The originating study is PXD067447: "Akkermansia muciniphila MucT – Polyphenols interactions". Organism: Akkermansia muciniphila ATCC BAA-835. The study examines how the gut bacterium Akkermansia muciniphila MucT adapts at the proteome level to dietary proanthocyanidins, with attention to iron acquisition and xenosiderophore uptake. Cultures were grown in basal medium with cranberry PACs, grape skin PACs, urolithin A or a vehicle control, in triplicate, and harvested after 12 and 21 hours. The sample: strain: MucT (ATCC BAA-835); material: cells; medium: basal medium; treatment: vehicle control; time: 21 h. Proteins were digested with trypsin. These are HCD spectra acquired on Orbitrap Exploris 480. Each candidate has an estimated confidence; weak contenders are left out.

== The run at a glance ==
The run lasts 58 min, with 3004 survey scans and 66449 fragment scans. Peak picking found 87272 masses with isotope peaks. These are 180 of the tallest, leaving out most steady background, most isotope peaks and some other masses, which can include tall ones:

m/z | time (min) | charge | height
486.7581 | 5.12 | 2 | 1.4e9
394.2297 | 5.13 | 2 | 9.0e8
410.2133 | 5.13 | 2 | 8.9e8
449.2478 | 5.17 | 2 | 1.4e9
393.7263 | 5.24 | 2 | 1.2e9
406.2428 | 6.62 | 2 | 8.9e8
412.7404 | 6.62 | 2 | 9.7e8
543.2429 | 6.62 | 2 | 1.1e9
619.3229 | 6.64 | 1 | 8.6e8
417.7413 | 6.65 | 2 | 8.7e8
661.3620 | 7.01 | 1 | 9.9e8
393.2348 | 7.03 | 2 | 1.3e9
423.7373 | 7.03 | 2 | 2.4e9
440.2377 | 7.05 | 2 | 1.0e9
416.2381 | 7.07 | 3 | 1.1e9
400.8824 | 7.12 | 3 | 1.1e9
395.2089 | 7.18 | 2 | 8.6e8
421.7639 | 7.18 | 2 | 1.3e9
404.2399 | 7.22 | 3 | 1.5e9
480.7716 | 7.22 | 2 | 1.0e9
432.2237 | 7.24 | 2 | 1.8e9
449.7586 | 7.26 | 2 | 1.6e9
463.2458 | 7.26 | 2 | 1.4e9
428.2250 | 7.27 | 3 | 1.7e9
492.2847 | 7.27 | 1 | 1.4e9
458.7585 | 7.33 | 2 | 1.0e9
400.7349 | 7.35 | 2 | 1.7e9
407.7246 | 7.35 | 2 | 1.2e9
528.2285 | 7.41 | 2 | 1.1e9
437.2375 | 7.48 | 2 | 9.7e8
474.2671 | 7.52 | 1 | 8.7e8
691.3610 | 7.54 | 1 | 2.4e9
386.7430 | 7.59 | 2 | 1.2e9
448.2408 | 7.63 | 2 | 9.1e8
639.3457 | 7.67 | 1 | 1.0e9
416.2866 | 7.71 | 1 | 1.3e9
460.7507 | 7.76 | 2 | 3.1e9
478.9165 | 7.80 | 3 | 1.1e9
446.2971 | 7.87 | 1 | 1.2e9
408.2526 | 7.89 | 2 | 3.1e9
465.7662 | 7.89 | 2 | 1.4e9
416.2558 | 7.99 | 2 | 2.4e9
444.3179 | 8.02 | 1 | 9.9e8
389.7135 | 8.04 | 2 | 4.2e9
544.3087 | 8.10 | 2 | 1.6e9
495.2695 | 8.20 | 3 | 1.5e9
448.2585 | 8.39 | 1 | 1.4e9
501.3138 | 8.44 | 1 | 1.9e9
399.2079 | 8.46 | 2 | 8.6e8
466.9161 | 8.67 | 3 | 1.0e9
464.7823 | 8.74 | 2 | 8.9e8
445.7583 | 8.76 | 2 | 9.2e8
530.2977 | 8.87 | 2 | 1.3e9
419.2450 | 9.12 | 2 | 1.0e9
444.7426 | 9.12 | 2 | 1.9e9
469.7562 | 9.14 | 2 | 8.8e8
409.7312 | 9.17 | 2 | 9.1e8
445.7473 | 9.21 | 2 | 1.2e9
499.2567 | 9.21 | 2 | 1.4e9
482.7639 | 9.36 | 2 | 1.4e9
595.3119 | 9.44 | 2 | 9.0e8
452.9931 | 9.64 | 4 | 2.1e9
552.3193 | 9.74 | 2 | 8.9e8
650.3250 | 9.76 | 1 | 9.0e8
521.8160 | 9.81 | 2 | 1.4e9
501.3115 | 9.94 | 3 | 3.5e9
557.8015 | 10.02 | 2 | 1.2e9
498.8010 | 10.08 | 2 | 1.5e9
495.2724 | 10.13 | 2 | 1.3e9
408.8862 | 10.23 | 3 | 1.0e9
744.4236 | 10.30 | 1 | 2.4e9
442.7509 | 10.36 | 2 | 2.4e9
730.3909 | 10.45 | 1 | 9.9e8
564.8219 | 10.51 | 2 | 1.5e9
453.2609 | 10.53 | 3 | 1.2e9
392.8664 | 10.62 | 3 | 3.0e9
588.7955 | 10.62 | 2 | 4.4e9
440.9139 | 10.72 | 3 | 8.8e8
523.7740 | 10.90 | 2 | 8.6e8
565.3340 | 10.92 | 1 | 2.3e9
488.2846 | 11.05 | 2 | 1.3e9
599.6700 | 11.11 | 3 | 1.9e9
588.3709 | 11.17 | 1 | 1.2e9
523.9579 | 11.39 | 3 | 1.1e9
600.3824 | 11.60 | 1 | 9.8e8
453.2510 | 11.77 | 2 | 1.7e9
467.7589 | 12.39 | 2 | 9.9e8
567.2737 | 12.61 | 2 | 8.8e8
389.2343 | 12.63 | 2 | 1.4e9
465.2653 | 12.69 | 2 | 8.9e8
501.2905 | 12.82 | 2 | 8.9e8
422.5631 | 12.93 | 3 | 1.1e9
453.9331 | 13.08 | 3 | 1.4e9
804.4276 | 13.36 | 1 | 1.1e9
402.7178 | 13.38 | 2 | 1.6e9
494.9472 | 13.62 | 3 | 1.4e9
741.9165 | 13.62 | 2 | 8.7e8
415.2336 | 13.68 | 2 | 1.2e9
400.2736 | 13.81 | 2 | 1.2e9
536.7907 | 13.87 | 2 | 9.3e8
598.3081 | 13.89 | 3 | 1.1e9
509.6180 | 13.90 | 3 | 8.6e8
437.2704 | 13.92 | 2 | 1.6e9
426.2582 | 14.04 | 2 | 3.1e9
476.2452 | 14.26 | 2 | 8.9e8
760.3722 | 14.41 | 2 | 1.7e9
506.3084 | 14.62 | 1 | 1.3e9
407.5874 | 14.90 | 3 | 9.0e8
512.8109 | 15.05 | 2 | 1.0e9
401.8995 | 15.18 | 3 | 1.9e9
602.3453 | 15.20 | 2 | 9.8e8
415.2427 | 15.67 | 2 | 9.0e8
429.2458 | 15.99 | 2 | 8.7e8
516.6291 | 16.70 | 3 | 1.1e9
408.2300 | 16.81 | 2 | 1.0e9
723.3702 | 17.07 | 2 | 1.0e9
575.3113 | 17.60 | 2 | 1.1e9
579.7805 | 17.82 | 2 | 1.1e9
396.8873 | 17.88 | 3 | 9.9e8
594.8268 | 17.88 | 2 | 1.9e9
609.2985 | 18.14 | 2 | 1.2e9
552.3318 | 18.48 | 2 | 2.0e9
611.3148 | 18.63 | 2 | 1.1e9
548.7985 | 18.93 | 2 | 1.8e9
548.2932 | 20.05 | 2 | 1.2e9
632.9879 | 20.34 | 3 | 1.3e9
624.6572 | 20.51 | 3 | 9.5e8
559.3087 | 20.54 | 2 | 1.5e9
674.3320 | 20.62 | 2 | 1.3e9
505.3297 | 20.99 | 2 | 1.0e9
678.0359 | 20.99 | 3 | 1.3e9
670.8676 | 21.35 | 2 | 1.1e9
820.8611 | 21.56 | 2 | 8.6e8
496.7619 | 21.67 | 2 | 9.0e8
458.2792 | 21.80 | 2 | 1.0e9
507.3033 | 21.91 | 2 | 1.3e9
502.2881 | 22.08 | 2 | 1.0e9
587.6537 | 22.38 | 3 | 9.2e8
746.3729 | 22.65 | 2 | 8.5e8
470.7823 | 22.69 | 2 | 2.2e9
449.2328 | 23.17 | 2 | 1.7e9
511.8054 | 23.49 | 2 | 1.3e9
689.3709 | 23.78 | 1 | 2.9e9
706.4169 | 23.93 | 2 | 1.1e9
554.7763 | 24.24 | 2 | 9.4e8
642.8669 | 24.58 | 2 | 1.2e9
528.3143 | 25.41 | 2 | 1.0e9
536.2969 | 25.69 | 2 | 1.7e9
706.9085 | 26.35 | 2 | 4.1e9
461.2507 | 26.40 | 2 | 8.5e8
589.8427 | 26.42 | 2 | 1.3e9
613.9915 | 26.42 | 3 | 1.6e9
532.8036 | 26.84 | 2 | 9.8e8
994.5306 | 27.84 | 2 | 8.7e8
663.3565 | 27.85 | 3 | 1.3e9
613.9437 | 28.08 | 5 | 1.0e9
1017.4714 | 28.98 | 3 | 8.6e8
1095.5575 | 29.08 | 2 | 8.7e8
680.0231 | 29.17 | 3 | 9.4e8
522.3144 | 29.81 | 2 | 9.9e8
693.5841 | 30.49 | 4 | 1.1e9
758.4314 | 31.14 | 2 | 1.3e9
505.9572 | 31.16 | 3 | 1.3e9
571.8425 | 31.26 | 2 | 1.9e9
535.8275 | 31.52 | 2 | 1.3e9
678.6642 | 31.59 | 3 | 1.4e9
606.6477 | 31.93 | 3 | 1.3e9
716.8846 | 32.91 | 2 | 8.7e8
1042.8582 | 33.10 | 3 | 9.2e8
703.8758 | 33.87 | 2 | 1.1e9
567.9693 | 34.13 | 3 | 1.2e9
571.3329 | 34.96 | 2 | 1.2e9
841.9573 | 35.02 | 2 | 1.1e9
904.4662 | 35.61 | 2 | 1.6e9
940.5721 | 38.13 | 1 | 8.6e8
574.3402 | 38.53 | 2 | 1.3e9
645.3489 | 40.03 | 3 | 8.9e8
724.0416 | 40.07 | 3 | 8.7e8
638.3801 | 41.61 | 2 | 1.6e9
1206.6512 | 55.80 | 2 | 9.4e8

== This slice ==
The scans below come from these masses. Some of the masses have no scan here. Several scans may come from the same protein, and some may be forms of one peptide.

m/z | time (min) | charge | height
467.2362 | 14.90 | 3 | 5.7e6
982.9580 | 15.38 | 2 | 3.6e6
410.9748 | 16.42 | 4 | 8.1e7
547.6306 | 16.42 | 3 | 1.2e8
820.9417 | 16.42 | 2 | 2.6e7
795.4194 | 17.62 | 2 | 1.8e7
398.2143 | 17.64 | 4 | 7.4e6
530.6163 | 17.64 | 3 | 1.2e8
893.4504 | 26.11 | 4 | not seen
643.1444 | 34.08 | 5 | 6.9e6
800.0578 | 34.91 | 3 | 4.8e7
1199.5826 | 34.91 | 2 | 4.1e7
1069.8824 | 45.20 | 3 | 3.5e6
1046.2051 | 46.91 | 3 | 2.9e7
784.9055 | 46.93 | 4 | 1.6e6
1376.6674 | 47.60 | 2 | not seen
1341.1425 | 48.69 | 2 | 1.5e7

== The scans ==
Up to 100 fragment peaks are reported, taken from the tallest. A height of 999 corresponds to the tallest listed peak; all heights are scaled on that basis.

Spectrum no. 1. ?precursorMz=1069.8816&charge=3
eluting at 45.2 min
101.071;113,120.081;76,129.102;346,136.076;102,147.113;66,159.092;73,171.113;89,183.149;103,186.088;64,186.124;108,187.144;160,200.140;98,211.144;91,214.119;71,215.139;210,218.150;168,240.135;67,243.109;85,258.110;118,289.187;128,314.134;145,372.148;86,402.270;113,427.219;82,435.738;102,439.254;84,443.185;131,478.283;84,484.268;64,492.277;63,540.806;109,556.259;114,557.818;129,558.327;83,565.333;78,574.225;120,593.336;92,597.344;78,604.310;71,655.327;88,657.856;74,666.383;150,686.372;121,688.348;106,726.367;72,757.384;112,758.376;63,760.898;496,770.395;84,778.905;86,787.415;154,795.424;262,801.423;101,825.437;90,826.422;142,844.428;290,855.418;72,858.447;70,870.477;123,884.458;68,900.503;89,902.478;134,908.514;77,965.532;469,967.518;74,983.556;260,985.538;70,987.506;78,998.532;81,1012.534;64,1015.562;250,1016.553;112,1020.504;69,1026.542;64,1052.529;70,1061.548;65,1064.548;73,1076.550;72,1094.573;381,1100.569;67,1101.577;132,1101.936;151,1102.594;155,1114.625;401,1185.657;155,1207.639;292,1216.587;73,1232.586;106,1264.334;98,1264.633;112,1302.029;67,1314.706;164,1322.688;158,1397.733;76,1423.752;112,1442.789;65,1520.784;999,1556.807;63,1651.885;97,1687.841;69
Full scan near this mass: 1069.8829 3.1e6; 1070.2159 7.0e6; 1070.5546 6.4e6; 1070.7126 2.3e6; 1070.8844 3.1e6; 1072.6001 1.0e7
Annotated peaks:
- y14, 1520.784
- y14 2+, 760.898
- y9, 965.532
- b10, 1114.625
- y10, 1094.573
- y1-H2O, 129.102
- b16 2+, 844.428
- y7, 795.424
- b9, 1015.562
- b2, 215.139
- y2, 218.150
- b12, 1314.706
- a2, 187.144
- y12, 1322.688
- b11, 1185.657
- y6, 666.383
- int PTD, 314.134
- y15 2+, 826.422
- b8, 902.478
- b10 2+, 557.818
- y3, 289.187
- b13 2+, 686.372
- int AEG, 258.110
- int PTDLE, 556.259
- y4, 402.270
- Imm-Y, 136.076
- b7, 801.423
- y2-H2O, 200.140
- b11 2+, 593.336
- int VA, 171.113
- b15 2+, 778.905
- int GAN, 243.109
- b15-NH3 2+, 770.395
- int PTDL, 427.219
- b9-NH3, 998.532
- y5, 565.333
- y8, 908.514
- b12 2+, 657.856
- y10-H2O, 1076.550
- b16, 1687.841
- b8-H2O, 884.458
- y1, 147.113
- int AN, 186.088
- b15, 1556.807
First choice: TLIKNGC[+71.0371]TLVAEGANMPTDLEGIETYLAAK
Assignment confidence: 70%
From: Glutamate dehydrogenase (Amuc_2051, B2UP90), if the peptide is right

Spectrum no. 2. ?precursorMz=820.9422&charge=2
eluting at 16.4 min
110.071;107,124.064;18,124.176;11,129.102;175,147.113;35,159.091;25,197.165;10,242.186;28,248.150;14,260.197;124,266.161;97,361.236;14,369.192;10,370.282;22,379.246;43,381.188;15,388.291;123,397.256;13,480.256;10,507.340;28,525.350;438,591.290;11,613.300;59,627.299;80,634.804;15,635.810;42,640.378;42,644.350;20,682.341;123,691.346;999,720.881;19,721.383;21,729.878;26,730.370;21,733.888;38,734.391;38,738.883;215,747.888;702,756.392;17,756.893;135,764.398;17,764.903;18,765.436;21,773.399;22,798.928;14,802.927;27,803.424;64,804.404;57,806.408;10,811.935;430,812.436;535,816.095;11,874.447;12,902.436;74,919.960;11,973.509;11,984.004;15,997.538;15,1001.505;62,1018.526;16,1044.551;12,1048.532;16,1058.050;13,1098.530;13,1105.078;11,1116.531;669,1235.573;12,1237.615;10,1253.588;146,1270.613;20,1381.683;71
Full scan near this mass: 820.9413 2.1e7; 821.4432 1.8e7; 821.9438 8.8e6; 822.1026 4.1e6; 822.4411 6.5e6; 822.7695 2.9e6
Annotated peaks:
- b11 2+, 691.346
- b12 2+, 747.888
- b9, 1116.531
- prec-H2O 2+ iso1, 812.436
- y4, 525.350
- prec-H2O 2+, 811.935
- b12-H2O 2+, 738.883
- y1-H2O, 129.102
- b10, 1253.588
- y2, 260.197
- y3, 388.291
- b11-H2O 2+, 682.341
- Imm-H, 110.071
- int HK, 266.161
- b10 2+, 627.299
- b7, 902.436
- b11, 1381.683
- b8, 1001.505
- int HKL, 379.246
- y5, 640.378
- y1, 147.113
- y4-H2O, 507.340
- y2-H2O, 242.186
- Imm-W, 159.091
- y3-H2O, 370.282
- b6, 773.399
- y11 2+ iso1, 721.383
- b5, 644.350
- y11 2+, 720.881
- y12 2+ iso1, 764.903
- y12 2+, 764.398
- y8, 997.538
- int DHK, 381.188
- b9-H2O, 1098.530
- b10-H2O, 1235.573
- a7, 874.447
- a8, 973.509
- b3-H2O, 369.192
- int VDHK, 480.256
First choice: LSWTREEVDHKLK
Assignment confidence: 99%
From: Glutamate dehydrogenase (Amuc_2051, B2UP90)

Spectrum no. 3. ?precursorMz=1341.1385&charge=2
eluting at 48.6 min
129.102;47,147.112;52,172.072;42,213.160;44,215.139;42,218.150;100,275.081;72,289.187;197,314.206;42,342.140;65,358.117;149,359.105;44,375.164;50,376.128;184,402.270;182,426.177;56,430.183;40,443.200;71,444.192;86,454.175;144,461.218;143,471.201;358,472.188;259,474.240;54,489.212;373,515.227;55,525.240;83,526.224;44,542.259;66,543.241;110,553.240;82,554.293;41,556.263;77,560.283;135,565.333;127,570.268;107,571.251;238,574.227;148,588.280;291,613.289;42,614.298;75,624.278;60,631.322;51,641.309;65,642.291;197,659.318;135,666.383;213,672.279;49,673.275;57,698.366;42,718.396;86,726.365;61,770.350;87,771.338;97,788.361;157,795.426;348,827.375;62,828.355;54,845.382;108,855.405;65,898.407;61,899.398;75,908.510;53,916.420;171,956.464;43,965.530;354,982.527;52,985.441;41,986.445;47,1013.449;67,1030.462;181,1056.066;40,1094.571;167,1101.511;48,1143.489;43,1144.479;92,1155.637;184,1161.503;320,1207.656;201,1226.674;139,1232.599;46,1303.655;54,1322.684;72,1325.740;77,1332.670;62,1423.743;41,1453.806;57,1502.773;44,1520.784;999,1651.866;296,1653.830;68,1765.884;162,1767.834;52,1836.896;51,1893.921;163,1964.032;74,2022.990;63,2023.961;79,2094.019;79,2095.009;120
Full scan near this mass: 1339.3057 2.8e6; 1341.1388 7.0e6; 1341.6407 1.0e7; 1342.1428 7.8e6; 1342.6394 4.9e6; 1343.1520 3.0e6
Annotated peaks:
- y14, 1520.784
- b5, 489.212
- b5-H2O, 471.201
- y9, 965.530
- y7, 795.426
- b12, 1161.503
- b6, 588.280
- b5-NH3, 472.188
- b6-NH3, 571.251
- y6, 666.383
- y11, 1207.656
- b7-NH3, 642.291
- y3, 289.187
- b4, 376.128
- y4, 402.270
- b11, 1030.462
- b10, 916.420
- y10, 1094.571
- y18, 1893.921
- b8, 788.361
- b4-H2O, 358.117
- a5, 461.218
- a6, 560.283
- b7, 659.318
- y5, 565.333
- y20 iso1, 2095.009
- b9, 845.382
- b6-H2O, 570.268
- y2, 218.150
- b8-NH3, 771.338
- b12-NH3, 1144.479
- b8-H2O, 770.350
- int NMPT, 444.192
- y20, 2094.019
- int PTDLE, 556.263
- b10-NH3, 899.398
- y12, 1322.684
- b3, 275.081
- b7-H2O, 641.309
- b9-H2O, 827.375
- b10-H2O, 898.407
- b9-NH3, 828.355
- y8, 908.510
- y1, 147.112
- y17, 1836.896
- a7, 631.322
- y1-H2O, 129.102
- y14-H2O, 1502.773
- b4-NH3, 359.105
- b12-H2O, 1143.489
- b2, 172.072
- int TL, 215.139
- int TLV, 314.206
- y13, 1423.743
First choice: NGCTLVAEGANMPTDLEGIETYLAAK
Assignment confidence: 99%
From: Glutamate dehydrogenase (Amuc_2051, B2UP90)
Likely interfering peptide: VLMLNFPTNPTGAVAPVETLQEIAR (2+, m/z 1341.22): b2 213.160, b6 718.396, y10 1155.637, y11 1226.674, y12 1325.740, y14 1453.806, y19 1964.032

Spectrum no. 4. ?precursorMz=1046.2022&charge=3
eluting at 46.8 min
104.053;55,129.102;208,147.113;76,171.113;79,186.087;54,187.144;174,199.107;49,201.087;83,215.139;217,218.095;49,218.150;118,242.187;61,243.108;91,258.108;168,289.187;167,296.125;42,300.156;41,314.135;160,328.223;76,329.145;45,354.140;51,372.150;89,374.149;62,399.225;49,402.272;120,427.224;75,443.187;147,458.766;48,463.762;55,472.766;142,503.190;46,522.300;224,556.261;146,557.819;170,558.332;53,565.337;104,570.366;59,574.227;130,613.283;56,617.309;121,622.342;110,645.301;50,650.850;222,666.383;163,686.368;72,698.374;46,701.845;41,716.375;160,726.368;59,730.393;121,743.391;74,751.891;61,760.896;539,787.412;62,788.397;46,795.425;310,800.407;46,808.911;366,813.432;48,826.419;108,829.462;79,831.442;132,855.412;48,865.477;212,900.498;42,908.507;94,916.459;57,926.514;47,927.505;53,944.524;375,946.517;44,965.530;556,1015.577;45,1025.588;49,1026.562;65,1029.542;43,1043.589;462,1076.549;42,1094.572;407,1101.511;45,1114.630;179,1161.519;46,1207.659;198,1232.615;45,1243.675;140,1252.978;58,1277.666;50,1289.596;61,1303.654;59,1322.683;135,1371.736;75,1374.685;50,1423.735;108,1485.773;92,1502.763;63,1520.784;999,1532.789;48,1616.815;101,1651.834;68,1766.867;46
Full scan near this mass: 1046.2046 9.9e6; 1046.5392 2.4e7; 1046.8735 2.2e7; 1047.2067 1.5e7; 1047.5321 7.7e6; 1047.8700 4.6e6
Compared with scan 3, this peptide measures about 455.32 Da heavier. Recurring here: scan 3's y7, y8, y9, y10, y11, y12, y13 and y14. Moved by the same mass: that scan's b3 to 730.393 (b7 here), b4 to 831.442 (b8 here), b5 to 944.524 (b9 here), b6 to 1043.589 (b10 here), b7 to 1114.630 (b11 here).
Annotated peaks:
- y14, 1520.784
- y9, 965.530
- y14 2+, 760.896
- b10, 1043.589
- y10, 1094.572
- b9, 944.524
- b16 2+, 808.911
- y7, 795.425
- b10 2+, 522.300
- b13 2+, 650.850
- b2, 215.139
- y1-H2O, 129.102
- y11, 1207.659
- b11, 1114.630
- a2, 187.144
- b11 2+, 557.819
- int AEG, 258.108
- y3, 289.187
- y6, 666.383
- int PTD, 314.135
- int PTDLE, 556.261
- b9 2+, 472.766
- b12, 1243.675
- y12, 1322.683
- b8, 831.442
- b7, 730.393
- y4, 402.272
- y2, 218.150
- b12 2+, 622.342
- y13, 1423.735
- y15 2+, 826.419
- y5, 565.337
- b16, 1616.815
- y8, 908.507
- b15, 1485.773
- int GAN, 243.108
- int EGAN, 372.150
- int AE, 201.087
- int VA, 171.113
- b3, 328.223
- y1, 147.113
- b14, 1371.736
- b15 2+, 743.391
- b14 2+, 686.368
- y15, 1651.834
- b10-NH3, 1026.562
- y14-H2O, 1502.763
- int GANM, 374.149
- y14-H2O 2+, 751.891
- int IK, 242.187
- b5, 570.366
- int PTDLEG, 613.283
- b9-H2O 2+, 463.762
- Imm-M, 104.053
- int AN, 186.087
- b9-NH3, 927.505
- int PT, 199.107
- b10-H2O, 1025.588
- b8-H2O, 813.432
- b9-H2O, 926.514
- int AEGA, 329.145
- int PTD-H2O, 296.125
- int VAE, 300.156
First choice: TLIKNGCTLVAEGANMPTDLEGIETYLAAK
Assignment confidence: 99%
From: Glutamate dehydrogenase (Amuc_2051, B2UP90)

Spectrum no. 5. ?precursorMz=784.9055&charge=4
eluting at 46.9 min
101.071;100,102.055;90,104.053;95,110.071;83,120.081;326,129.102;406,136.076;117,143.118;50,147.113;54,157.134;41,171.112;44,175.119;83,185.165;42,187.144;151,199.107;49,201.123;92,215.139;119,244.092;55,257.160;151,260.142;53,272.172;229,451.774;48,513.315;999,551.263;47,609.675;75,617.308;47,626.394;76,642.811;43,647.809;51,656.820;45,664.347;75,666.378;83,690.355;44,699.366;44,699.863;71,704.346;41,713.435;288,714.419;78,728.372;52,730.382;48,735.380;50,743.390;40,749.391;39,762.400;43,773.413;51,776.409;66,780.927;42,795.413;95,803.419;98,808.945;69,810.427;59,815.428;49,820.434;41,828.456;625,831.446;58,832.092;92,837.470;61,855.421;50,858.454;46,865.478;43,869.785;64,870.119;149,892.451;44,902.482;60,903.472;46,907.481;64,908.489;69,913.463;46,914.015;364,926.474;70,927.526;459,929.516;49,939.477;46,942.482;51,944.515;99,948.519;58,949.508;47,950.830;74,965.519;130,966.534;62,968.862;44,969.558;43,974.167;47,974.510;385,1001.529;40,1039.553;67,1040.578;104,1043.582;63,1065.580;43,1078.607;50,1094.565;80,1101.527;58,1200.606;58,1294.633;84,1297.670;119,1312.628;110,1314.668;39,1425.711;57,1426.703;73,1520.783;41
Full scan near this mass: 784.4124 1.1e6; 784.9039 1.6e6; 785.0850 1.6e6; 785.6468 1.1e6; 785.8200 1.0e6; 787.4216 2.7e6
Same neutral mass as scan 4, in a different charge state and at about the same time. Shared peaks include that scan's b15 2+, y1, y6, y7, y8, y9, y10 and y14.
Annotated peaks:
- y1-H2O, 129.102
- a2, 187.144
- y9, 965.519
- b2, 215.139
- Imm-Y, 136.076
- b9, 944.515
- Imm-M, 104.053
- y7, 795.413
- y2-NH3, 201.123
- Imm-E, 102.055
- y6, 666.378
- y10, 1094.565
- y8, 908.489
- b10, 1043.582
- y9-NH3, 948.519
- b8, 831.446
- y1, 147.113
- b7, 730.382
- y14, 1520.783
- b15 2+, 743.390
First choice: TLIKNGCTLVAEGANMPTDLEGIETYLAAK
Assignment confidence: 90%
From: Glutamate dehydrogenase (Amuc_2051, B2UP90)
Likely interfering peptide: MKTGFVFDLDGTLVDSIPGIAR (3+, m/z 784.75): y1 175.119, b2 260.142, y5 513.315, y6 626.394, b6 664.347, y8 828.456, y9 927.526

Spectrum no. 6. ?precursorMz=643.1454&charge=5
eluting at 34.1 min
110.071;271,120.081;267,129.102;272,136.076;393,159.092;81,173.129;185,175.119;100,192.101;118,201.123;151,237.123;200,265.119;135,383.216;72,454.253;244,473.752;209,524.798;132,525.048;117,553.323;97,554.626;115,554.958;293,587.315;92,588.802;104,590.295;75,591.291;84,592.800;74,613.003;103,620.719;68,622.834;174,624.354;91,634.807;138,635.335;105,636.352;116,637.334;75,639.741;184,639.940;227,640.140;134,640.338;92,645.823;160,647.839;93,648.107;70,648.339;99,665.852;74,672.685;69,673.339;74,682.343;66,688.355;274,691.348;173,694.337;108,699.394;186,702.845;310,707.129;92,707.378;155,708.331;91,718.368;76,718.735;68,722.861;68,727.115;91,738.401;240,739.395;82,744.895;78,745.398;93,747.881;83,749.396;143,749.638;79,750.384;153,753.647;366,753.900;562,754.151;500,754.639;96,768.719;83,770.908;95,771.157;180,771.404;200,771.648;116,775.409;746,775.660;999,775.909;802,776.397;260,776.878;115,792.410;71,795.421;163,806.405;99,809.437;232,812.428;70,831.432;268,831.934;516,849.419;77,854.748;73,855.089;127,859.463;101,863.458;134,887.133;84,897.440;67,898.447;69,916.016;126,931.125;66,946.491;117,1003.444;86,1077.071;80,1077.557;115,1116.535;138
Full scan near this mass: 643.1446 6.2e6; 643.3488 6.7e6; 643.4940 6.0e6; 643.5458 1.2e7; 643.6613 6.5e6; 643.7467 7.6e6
Relative to scan 2, the neutral mass is about 1570.82 Da heavier. The peaks in common include scan 2's b9, b11 2+ and b12 2+.
Annotated peaks:
- y13 2+, 688.355
- Imm-H, 110.071
- y4, 454.253
- y7, 738.401
- y8, 809.437
- prec-NH3 5+ iso1, 639.940
- y9 2+, 473.752
- y19 3+, 699.394
- a2, 173.129
- prec-NH3 5+, 639.741
- y12 2+, 622.834
- b11 2+, 691.348
- y15 2+, 795.421
- b2, 201.123
- b9, 1116.535
- b22 3+, 863.458
- prec-NH3 5+ iso2, 640.140
- y17 2+, 916.016
- y9, 946.491
- b15 3+, 613.003
- y16 2+, 859.463
- y1, 175.119
- y5, 553.323
- y14 2+ iso1, 745.398
- prec-NH3 5+ iso3, 640.338
- y11 2+, 587.315
- y6, 624.354
- b23 3+, 887.133
- b12 2+, 747.881
- Imm-W, 159.092
- b18 2+, 1077.071
- y14 2+, 744.895
- b18 3+, 718.368
- y3, 383.216
- y8-NH3, 792.410
- b11-H2O 2+, 682.343
First choice: LSWTREEVDHKLKTIMANIHANAVAHAR
Assignment confidence: 99%
From: Glutamate dehydrogenase (Amuc_2051, B2UP90)

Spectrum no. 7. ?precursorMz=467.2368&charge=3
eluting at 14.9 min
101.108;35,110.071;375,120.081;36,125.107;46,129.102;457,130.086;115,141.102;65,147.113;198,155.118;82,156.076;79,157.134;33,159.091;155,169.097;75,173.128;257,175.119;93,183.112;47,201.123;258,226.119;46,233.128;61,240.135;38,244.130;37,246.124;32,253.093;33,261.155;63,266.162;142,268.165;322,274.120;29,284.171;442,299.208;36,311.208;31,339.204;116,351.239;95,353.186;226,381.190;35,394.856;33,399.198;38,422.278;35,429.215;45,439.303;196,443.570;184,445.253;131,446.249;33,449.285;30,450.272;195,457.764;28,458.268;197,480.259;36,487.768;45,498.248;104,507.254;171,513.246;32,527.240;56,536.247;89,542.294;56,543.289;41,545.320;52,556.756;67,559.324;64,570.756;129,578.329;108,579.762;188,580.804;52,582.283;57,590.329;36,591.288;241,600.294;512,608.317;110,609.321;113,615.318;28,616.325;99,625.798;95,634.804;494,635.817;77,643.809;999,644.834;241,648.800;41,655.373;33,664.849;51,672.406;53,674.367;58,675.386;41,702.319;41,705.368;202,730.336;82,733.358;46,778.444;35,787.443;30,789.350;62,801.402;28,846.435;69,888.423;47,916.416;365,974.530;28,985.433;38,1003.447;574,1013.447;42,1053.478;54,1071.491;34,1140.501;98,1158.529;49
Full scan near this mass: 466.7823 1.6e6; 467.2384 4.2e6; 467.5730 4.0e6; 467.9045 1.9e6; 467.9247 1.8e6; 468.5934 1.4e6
Relative to scan 2, the neutral mass is about 241.18 Da lighter. Recurring here: that scan's y1. Moved by the same mass, divided by the ion's charge: scan 2's y4 to 284.171 (y2 here), y5 to 399.198 (y3 here), y11 2+ to 600.294 (y9 2+ here), y12 2+ to 643.809 (y10 2+ here).
Annotated peaks:
- y10 2+, 643.809
- y9 2+, 600.294
- y10-H2O 2+, 634.804
- y1-H2O, 129.102
- y2, 284.171
- Imm-H, 110.071
- b2, 201.123
- a2, 173.128
- y9-H2O 2+, 591.288
- y1, 147.113
- y8 2+, 507.254
- Imm-W, 159.091
- y2-H2O, 266.162
- y1-NH3, 130.086
- y8-H2O 2+, 498.248
- b2-H2O, 183.112
- y3, 399.198
- y4-H2O, 480.259
- y3-H2O, 381.190
- Imm-K, 101.108
First choice: LSWTREEVDHK
Assignment confidence: 99%
From: Glutamate dehydrogenase (Amuc_2051, B2UP90)

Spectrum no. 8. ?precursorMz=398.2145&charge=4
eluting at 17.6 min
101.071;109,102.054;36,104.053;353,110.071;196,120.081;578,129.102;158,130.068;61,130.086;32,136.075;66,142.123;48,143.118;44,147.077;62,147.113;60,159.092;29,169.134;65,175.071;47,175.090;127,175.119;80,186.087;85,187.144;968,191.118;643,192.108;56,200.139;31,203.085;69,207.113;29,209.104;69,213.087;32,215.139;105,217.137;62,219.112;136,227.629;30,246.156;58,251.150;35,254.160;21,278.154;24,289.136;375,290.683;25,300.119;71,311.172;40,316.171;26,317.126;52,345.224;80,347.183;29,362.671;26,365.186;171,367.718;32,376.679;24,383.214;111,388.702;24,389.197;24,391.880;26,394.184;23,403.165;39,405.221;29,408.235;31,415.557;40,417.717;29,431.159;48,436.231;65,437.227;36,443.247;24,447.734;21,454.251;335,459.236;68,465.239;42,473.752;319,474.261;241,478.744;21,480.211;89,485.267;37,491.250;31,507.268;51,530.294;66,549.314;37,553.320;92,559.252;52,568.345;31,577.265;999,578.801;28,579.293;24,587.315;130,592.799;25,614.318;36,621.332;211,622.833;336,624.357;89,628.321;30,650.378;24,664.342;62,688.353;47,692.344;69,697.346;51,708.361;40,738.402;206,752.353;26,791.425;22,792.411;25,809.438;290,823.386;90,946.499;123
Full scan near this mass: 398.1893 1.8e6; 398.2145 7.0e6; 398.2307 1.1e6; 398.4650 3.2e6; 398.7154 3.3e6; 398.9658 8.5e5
Against scan 6, the neutral mass is about 1621.86 Da lighter. The peaks in common include that scan's y6, y7, y8, y9, y9 2+, y11 2+, y12 2+ and y13 2+.
Annotated peaks:
- a2, 187.144
- Imm-M, 104.053
- y12 2+, 622.833
- y4, 454.251
- y9 2+, 473.752
- y8, 809.438
- y7, 738.402
- Imm-H, 110.071
- y11 2+, 587.315
- int MA-CO, 175.090
- y9, 946.499
- y3, 383.214
- b2, 215.139
- y5, 553.320
- y6, 624.357
- int AN, 186.087
- y1, 175.119
- int HA, 209.104
- int MA, 203.085
- y13 3+, 459.236
- y10 2+, 530.294
- int ANIH, 436.231
- y2, 246.156
- y3 2+, 192.108
- int MAN, 317.126
- y13 2+, 688.353
- y9-NH3 2+, 465.239
- b14 2+, 708.361
- y12 3+, 415.557
- y12-NH3 2+, 614.318
- y4-NH3, 437.227
- int IH, 251.150
- y4 2+, 227.629
- y8 2+, 405.221
- b8-H2O 2+, 417.717
- y11-NH3 2+, 578.801
- y11 3+, 391.880
- y9 3+, 316.171
- y8-NH3, 792.411
- int HANA, 394.184
First choice: TIMANIHANAVAHAR
Assignment confidence: 99%
From: Glutamate dehydrogenase (Amuc_2051, B2UP90)

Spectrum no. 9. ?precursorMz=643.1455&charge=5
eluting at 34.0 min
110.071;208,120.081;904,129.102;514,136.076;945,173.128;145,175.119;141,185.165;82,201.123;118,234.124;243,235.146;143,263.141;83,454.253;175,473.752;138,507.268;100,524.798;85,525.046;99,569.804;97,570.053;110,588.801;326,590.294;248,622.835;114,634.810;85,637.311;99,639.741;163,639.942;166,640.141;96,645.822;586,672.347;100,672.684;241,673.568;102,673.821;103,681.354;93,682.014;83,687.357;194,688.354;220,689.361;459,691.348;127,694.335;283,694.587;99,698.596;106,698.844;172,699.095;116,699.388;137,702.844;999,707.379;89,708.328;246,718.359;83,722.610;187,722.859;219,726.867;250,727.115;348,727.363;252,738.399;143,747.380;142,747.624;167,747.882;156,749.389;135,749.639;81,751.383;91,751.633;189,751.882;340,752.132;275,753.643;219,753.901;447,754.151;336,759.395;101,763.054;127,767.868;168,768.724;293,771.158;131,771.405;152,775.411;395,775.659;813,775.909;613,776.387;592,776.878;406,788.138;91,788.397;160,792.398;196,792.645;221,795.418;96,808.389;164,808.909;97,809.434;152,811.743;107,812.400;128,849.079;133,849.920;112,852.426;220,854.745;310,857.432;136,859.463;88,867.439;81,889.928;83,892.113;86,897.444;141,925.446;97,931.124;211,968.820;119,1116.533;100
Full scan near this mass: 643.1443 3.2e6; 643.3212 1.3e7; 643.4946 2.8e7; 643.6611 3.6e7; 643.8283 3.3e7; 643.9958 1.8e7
Same precursor as scan 6 and at about the same time. Recurring here: that scan's y7, y8, y9 2+, y12 2+, y13 2+, y15 2+, y16 2+ and y19 3+.
Annotated peaks:
- y13 2+, 688.354
- Imm-H, 110.071
- y4, 454.253
- prec-NH3 5+ iso1, 639.942
- prec-NH3 5+, 639.741
- b12 2+, 747.882
- y8, 809.434
- a2, 173.128
- y7, 738.399
- y1, 175.119
- y9 2+, 473.752
- y19 3+, 699.388
- b11 2+, 691.348
- b2, 201.123
- y12 2+, 622.835
- b9, 1116.533
- y15 2+, 795.418
- prec-NH3 5+ iso2, 640.141
- y16 2+, 859.463
First choice: LSWTREEVDHKLKTIMANIHANAVAHAR
Assignment confidence: 90%
From: Glutamate dehydrogenase (Amuc_2051, B2UP90)

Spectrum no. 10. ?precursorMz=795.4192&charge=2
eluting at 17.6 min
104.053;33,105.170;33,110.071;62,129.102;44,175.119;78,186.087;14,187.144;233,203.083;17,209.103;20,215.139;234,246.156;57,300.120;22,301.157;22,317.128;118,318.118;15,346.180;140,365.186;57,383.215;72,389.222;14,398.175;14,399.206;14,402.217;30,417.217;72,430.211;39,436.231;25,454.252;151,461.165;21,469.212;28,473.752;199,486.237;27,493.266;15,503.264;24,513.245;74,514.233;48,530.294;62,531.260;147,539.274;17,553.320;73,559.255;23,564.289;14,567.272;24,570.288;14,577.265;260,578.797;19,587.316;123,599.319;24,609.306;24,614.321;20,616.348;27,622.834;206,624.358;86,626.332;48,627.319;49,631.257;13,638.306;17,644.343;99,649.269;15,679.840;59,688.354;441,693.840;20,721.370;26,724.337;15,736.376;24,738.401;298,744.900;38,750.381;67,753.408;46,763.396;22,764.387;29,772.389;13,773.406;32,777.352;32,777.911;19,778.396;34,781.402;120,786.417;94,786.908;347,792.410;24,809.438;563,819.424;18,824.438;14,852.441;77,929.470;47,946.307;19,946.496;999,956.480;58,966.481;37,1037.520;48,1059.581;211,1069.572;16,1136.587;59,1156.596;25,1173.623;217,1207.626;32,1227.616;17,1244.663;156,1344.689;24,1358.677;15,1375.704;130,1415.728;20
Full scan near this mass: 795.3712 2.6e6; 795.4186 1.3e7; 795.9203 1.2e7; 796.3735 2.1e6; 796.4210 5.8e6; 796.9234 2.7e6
Same neutral mass as scan 8, at another charge and at about the same time. Recurring here: that scan's y7, y8, y9, y9 2+, y10 2+, y11 2+, y12 2+ and y13 2+.
Annotated peaks:
- y9, 946.496
- y8, 809.438
- y13 2+, 688.354
- prec-NH3 2+, 786.908
- y7, 738.401
- b2, 215.139
- a2, 187.144
- y11, 1173.623
- y10, 1059.581
- y12 2+, 622.834
- y9 2+, 473.752
- y12, 1244.663
- y4, 454.252
- b5, 531.260
- b3, 346.180
- y13, 1375.704
- y11 2+, 587.316
- b7, 781.402
- int MAN, 317.128
- b6, 644.343
- prec-H2O 2+, 786.417
- y6, 624.358
- y1, 175.119
- b8, 852.441
- b5-H2O, 513.245
- y5, 553.320
- y3, 383.215
- b4, 417.217
- Imm-H, 110.071
- y10 2+, 530.294
- y13-NH3 2+, 679.840
- b11, 1136.587
- y2, 246.156
- b6-NH3, 627.319
- b10, 1037.520
- b5-NH3, 514.233
- b6-H2O, 626.332
- y9-NH3, 929.470
- a7, 753.408
- int IMAN, 430.211
- y14 2+, 744.900
- b9, 966.481
- Imm-M, 104.053
- b12, 1207.626
- a6, 616.348
- y7-NH3, 721.370
- y11-NH3, 1156.596
- int ANIH, 436.231
- a5, 503.264
- b13, 1344.689
- y8-NH3, 792.410
- y14-NH3 2+, 736.376
- b7-H2O, 763.396
- int HA, 209.103
- y12-NH3 2+, 614.321
- b14, 1415.728
- y11-NH3 2+, 578.797
- int MA, 203.083
- y13-NH3, 1358.677
- int AN, 186.087
- b4-H2O, 399.206
- a4, 389.222
First choice: TIMANIHANAVAHAR
Assignment confidence: 99%
From: Glutamate dehydrogenase (Amuc_2051, B2UP90)

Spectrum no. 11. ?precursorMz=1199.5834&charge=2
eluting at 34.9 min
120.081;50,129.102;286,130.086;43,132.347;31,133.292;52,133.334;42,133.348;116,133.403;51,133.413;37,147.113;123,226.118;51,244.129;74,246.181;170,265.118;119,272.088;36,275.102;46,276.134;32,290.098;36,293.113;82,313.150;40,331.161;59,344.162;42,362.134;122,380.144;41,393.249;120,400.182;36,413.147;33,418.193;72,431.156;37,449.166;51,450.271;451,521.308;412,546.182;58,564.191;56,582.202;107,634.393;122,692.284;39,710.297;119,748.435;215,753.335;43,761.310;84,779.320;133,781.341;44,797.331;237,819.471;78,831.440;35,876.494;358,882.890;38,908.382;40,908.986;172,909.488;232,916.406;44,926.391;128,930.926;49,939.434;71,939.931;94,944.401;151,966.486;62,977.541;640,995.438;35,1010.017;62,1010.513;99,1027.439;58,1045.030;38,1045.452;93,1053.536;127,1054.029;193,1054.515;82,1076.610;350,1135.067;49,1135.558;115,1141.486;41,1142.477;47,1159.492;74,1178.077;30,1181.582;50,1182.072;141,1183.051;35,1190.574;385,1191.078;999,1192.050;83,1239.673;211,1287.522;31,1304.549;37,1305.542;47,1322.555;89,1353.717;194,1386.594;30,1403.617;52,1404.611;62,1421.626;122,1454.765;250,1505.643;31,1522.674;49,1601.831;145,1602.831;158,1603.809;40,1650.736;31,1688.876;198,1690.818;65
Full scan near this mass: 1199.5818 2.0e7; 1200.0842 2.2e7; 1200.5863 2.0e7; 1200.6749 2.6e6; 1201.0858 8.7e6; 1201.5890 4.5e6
Annotated peaks:
- prec-NH3 2+, 1191.078
- y10, 977.541
- y4, 450.271
- y5, 521.308
- prec-H2O 2+, 1190.574
- y9, 876.494
- y11, 1076.610
- y1-H2O, 129.102
- y14, 1454.765
- b7, 797.331
- y17 2+ iso1, 909.488
- y7, 748.435
- y12, 1239.673
- y16, 1688.876
- y13, 1353.717
- y20 2+ iso1, 1054.029
- y17 2+, 908.986
- y2, 246.181
- y15 iso1, 1602.831
- b8, 944.401
- y15, 1601.831
- b7-H2O, 779.320
- b8-H2O, 926.391
- y20 2+, 1053.536
- y1, 147.113
- b3-H2O, 362.134
- y6, 634.393
- b12, 1421.626
- y3, 393.249
- b6, 710.297
- a2, 265.118
- b5, 582.202
- y19 2+ iso1, 1010.513
- b17 2+ iso1, 939.931
- b9, 1045.452
- b11, 1322.555
- b2, 293.113
- y8, 819.471
- b10, 1159.492
- int DK, 244.129
- int SSDK, 418.193
- b17 2+, 939.434
- y19 2+, 1010.017
- b12-H2O iso1, 1404.611
- int SDK, 331.161
- b9-H2O, 1027.439
- b5-H2O, 564.191
- b12-H2O, 1403.617
- b4-H2O, 449.166
- Imm-F, 120.081
- y21 2+, 1135.067
- b17-NH3 2+, 930.926
- b13, 1522.674
- b11-H2O iso1, 1305.542
- b2-H2O, 275.102
- a8, 916.406
- b14-H2O 2+, 781.341
- y1-NH3, 130.086
- b3, 380.144
- b10-H2O, 1141.486
- int SDK-H2O, 313.150
- b6-H2O, 692.284
- b16 2+, 882.890
- b11-H2O, 1304.549
- int SSD-H2O, 272.088
- int SSD, 290.098
- int AGF, 276.134
- b13-NH3, 1505.643
- b15, 1650.736
First choice: EYSSDKSFTNYVTGANIAGFVK
Assignment confidence: 99%
From: Glutamate dehydrogenase (Amuc_2051, B2UP90)

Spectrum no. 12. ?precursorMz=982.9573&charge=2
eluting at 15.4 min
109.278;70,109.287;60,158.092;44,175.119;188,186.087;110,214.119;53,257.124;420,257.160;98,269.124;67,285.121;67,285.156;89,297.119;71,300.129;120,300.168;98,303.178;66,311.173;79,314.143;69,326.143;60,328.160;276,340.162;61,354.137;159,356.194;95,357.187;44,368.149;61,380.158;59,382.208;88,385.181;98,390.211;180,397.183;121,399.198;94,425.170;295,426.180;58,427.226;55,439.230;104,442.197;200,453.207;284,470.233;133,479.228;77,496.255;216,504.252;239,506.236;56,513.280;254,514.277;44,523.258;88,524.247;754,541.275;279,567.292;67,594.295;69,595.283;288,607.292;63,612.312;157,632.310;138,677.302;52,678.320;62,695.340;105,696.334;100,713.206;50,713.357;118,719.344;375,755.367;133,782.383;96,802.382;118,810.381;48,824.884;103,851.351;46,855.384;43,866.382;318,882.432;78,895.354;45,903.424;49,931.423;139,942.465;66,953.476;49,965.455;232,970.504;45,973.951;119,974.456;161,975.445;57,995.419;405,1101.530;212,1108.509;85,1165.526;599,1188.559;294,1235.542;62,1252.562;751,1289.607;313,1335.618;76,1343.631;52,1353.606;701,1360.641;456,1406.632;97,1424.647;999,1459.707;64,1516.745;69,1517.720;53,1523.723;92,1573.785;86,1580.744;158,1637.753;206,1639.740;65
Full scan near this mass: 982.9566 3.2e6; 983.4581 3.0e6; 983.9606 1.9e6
Annotated peaks:
- y13, 1424.647
- b7-NH3, 524.247
- y11, 1252.562
- y12, 1353.606
- y10, 1165.526
- y13-CH4SO, 1360.641
- b3, 257.124
- y8, 995.419
- y6, 719.344
- y7, 866.382
- y12-CH4SO, 1289.607
- y11-CH4SO, 1188.559
- b8-NH3, 595.283
- b7, 541.275
- b4, 328.160
- a7, 513.280
- y4, 504.252
- y10-CH4SO, 1101.530
- y16, 1637.753
- b6, 442.197
- y1, 175.119
- y3, 390.211
- prec-NH3 2+, 974.456
- y15, 1580.744
- b8, 612.312
- y8-CH4SO, 931.423
- y5, 632.310
- int NAGG, 300.129
- prec-H2O 2+, 973.951
- b9, 713.357
- y7-CH4SO, 802.382
- int AN, 186.087
- b9-H2O, 695.340
- b9-NH3, 696.334
- b5, 385.181
- a4, 300.168
- y13-H2O, 1406.632
- b10-H2O, 782.383
- y14, 1523.723
- int AGGV, 285.156
- b7-H2O, 523.258
- y9, 1108.509
- y15-CH4SO, 1516.745
- b8-H2O, 594.295
- y2, 303.178
- y14-CH4SO, 1459.707
- y11-NH3, 1235.542
- int GGV, 214.119
- y12 2+, 677.302
- b12-NH3, 953.476
- y16-H2O 2+, 810.381
- b12, 970.504
- y1-NH3, 158.092
- a5, 357.187
First choice: AANAGGVATSGLEM[+15.9949]SQNSQR
Assignment confidence: 99%
From: Glutamate dehydrogenase (Amuc_2051, B2UP90)

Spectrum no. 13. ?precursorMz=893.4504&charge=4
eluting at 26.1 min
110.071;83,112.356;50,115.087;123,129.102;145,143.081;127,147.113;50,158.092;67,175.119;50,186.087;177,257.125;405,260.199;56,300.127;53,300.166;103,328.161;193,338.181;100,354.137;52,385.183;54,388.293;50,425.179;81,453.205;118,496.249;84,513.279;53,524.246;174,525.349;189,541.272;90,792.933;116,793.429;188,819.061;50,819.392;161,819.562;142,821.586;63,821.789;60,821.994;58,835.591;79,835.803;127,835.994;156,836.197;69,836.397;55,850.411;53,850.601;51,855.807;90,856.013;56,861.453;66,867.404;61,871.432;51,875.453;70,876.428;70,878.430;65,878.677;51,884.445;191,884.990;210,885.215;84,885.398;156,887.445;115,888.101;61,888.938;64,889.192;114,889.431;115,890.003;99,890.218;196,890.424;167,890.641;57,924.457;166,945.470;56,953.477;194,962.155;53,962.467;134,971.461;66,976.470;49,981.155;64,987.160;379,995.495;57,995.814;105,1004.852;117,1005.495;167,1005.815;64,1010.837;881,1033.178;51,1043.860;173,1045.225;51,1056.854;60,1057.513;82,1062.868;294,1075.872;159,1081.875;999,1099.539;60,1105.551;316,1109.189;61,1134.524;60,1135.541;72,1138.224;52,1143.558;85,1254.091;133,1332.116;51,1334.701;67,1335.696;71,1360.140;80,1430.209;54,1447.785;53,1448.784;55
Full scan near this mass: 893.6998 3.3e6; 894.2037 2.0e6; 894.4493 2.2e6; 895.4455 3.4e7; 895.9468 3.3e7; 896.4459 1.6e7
Compared with scan 2, the neutral mass is about 1929.90 Da heavier. Shared peaks include scan 2's y1, y2, y3 and y4.
Annotated peaks:
- y29 3+, 1081.875
- y26 3+, 1010.837
- b3, 257.125
- y25 3+, 987.160
- y30 3+, 1105.551
- y28 3+, 1062.868
- y24 3+, 953.477
- b4, 328.161
- y4, 525.349
- int AN, 186.087
- b7-NH3, 524.246
- y27 3+, 1043.860
- y23 3+, 924.457
- y1-H2O, 129.102
- b2, 143.081
- a2, 115.087
- prec-NH3 4+, 889.192
- a4, 300.166
- b7, 541.272
- y31 3+, 1143.558
- Imm-H, 110.071
- b6-NH3, 425.179
- int AN-CO, 158.092
- prec-H2O 4+, 888.938
- b13, 1099.539
- y2, 260.199
- b5, 385.183
- a7, 513.279
- int NAGG, 300.127
- y1, 147.113
- y3, 388.293
First choice: AANAGGVATSGLEMSQNSQRLSWTREEVDHKLK
Assignment confidence: 90%
From: Glutamate dehydrogenase (Amuc_2051, B2UP90)

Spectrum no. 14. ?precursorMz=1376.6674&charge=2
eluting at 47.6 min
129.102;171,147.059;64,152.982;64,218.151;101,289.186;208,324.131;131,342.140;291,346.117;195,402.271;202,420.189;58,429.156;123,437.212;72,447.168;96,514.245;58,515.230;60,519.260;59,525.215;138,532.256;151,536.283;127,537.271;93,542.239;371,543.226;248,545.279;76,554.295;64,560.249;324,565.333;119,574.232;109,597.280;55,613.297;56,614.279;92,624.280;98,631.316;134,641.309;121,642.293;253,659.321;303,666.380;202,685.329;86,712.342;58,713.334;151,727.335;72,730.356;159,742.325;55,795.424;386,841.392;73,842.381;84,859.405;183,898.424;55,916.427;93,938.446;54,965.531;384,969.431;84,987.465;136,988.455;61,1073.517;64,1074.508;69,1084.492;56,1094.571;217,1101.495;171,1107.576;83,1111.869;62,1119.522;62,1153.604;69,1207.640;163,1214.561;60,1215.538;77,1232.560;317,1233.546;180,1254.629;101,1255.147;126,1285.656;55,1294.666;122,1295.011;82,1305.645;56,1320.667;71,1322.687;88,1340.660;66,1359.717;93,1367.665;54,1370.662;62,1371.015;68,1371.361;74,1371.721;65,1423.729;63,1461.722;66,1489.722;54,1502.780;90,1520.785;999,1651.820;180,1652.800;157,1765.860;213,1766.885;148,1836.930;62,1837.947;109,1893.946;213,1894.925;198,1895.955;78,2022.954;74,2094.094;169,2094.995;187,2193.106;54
Against scan 3, this peptide measures about 71.06 Da heavier. Shared peaks include scan 3's y9, y10, y11, y12, y13, y14, y17 and y18. Moved by the same mass: that scan's b8 to 859.405, b9 to 916.427, b10 to 987.465, b11 to 1101.495, b12 to 1232.560.
Annotated peaks:
- y14, 1520.785
- y7, 795.424
- y9, 965.531
- b5-H2O, 542.239
- b5, 560.249
- b12, 1232.560
- b6, 659.321
- b6-NH3, 642.293
- b5-NH3, 543.226
- y10, 1094.571
- y18, 1893.946
- y16, 1765.860
- y3, 289.186
- y4, 402.271
- y6, 666.380
- b3, 346.117
- b8, 859.405
- y15, 1651.820
- y1-H2O, 129.102
- b11, 1101.495
- y11, 1207.640
- b7, 730.356
- a5, 532.256
- b7-NH3, 713.334
- b10, 987.465
- b4-H2O, 429.156
- b6-H2O, 641.309
- y5, 565.333
- y17 iso1, 1837.947
- y2, 218.151
- b4, 447.168
- b9, 916.427
- y14-H2O, 1502.780
- y12, 1322.687
- b10-H2O, 969.431
- b8-NH3, 842.381
- y19, 2022.954
- b8-H2O, 841.392
- y22 2+, 1153.604
- y13, 1423.729
- y17, 1836.930
- b7-H2O, 712.342
- b11-NH3, 1084.492
- y12-NH3, 1305.645
- b9-H2O, 898.424
- y18-H2O 2+, 938.446
- y21, 2193.106
- prec-H2O 2+, 1367.665
First choice: NGC[+71.0371]TLVAEGANMPTDLEGIETYLAAK
Assignment confidence: 70%
From: Glutamate dehydrogenase (Amuc_2051, B2UP90), if the peptide is right

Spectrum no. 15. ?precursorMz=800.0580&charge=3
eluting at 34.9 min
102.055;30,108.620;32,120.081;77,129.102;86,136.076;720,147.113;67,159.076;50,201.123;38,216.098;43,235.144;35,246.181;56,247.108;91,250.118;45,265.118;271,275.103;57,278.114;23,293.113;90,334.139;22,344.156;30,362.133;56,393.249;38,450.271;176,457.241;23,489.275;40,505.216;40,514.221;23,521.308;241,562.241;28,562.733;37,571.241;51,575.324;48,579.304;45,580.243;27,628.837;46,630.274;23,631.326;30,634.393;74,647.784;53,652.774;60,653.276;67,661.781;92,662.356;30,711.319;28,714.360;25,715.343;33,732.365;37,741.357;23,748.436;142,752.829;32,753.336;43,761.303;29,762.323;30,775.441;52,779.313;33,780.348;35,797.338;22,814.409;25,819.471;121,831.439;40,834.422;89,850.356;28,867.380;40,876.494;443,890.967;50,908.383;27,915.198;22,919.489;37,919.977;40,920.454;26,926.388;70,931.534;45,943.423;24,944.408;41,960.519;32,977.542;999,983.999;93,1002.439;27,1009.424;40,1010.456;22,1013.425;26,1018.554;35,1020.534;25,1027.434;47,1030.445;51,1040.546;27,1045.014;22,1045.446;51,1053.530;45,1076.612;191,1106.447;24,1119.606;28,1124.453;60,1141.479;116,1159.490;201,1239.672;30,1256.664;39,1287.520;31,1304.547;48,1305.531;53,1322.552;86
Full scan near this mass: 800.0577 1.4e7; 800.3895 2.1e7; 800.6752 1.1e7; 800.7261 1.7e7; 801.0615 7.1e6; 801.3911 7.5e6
The same neutral mass as scan 11, at another charge and at about the same time. The peaks in common include scan 11's y6, y7, y8, y9, y10, y11, y12 and y20 2+.
Annotated peaks:
- y10, 977.542
- Imm-Y, 136.076
- y9, 876.494
- a2, 265.118
- y5, 521.308
- b10, 1159.490
- y11, 1076.612
- y4, 450.271
- y7, 748.436
- y8, 819.471
- b10-H2O, 1141.479
- b11 2+, 661.781
- b2, 293.113
- y1-H2O, 129.102
- b11, 1322.552
- Imm-F, 120.081
- y6, 634.393
- b8-H2O, 926.388
- y1, 147.113
- b11-H2O 2+ iso1, 653.276
- b11-H2O 2+, 652.774
- b2-H2O, 275.103
- y2, 246.181
- b3-H2O, 362.133
- b11-NH3, 1305.531
- b10-H2O 2+, 571.241
- b9, 1045.446
- int TG, 159.076
- b11-H2O, 1304.547
- b9-H2O, 1027.434
- int NY-CO, 250.118
- y20 2+, 1053.530
- int TN, 216.098
- b13-H2O 2+ iso1, 753.336
- y10 2+, 489.275
- y3, 393.249
- int VT, 201.123
- b7-H2O, 779.313
- b13-H2O 2+, 752.829
- y10-NH3, 960.519
- a1, 102.055
- y12, 1239.672
- int TGAN, 344.156
- b12 2+, 711.319
- b10 2+, 580.243
- b9-H2O 2+, 514.221
- int NY, 278.114
- y20-NH3 2+, 1045.014
- b7, 797.338
First choice: EYSSDKSFTNYVTGANIAGFVK
Assignment confidence: 99%
From: Glutamate dehydrogenase (Amuc_2051, B2UP90)
Likely interfering peptide: GAPPRAHYAVHVPGGEAIGELTSGVLSPSLMK (4+, m/z 800.42): y5 575.324, y6 662.356, y7 775.441, y9 931.534, y10 1018.554, b10 1020.534, y11 1119.606, b12 1256.664

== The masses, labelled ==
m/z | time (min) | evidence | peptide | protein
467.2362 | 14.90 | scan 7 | LSWTREEVDHK | Glutamate dehydrogenase (B2UP90)
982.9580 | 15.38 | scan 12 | AANAGGVATSGLEM[+15.9949]SQNSQR | Glutamate dehydrogenase (B2UP90)
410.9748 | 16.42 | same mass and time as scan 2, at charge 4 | LSWTREEVDHKLK | Glutamate dehydrogenase (B2UP90)
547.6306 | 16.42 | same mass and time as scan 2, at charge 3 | LSWTREEVDHKLK | Glutamate dehydrogenase (B2UP90)
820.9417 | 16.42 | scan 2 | LSWTREEVDHKLK | Glutamate dehydrogenase (B2UP90)
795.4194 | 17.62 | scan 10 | TIMANIHANAVAHAR | Glutamate dehydrogenase (B2UP90)
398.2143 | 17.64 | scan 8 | TIMANIHANAVAHAR | Glutamate dehydrogenase (B2UP90)
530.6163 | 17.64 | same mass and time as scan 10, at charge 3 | TIMANIHANAVAHAR | Glutamate dehydrogenase (B2UP90)
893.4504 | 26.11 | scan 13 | AANAGGVATSGLEMSQNSQRLSWTREEVDHKLK | Glutamate dehydrogenase (B2UP90)
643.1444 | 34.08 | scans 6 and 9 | LSWTREEVDHKLKTIMANIHANAVAHAR | Glutamate dehydrogenase (B2UP90)
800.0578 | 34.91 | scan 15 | EYSSDKSFTNYVTGANIAGFVK | Glutamate dehydrogenase (B2UP90)
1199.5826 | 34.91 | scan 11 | EYSSDKSFTNYVTGANIAGFVK | Glutamate dehydrogenase (B2UP90)
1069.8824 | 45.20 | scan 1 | TLIKNGC[+71.0371]TLVAEGANMPTDLEGIETYLAAK (uncertain) | Glutamate dehydrogenase (B2UP90), if the peptide is right
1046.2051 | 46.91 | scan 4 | TLIKNGCTLVAEGANMPTDLEGIETYLAAK | Glutamate dehydrogenase (B2UP90)
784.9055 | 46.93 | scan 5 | TLIKNGCTLVAEGANMPTDLEGIETYLAAK | Glutamate dehydrogenase (B2UP90)
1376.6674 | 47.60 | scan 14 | NGC[+71.0371]TLVAEGANMPTDLEGIETYLAAK (uncertain) | Glutamate dehydrogenase (B2UP90), if the peptide is right
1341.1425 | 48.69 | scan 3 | NGCTLVAEGANMPTDLEGIETYLAAK | Glutamate dehydrogenase (B2UP90)

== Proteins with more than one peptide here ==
- Scans 2, 3, 4, 5, 6, 7, 8, 9, 10, 11, 12, 13 and 15: 9 peptides of Glutamate dehydrogenase (Amuc_2051, B2UP90). These scans cover residues 334-363 and 371-440 of its 451 residues. Scans 1 and 14 may belong here too.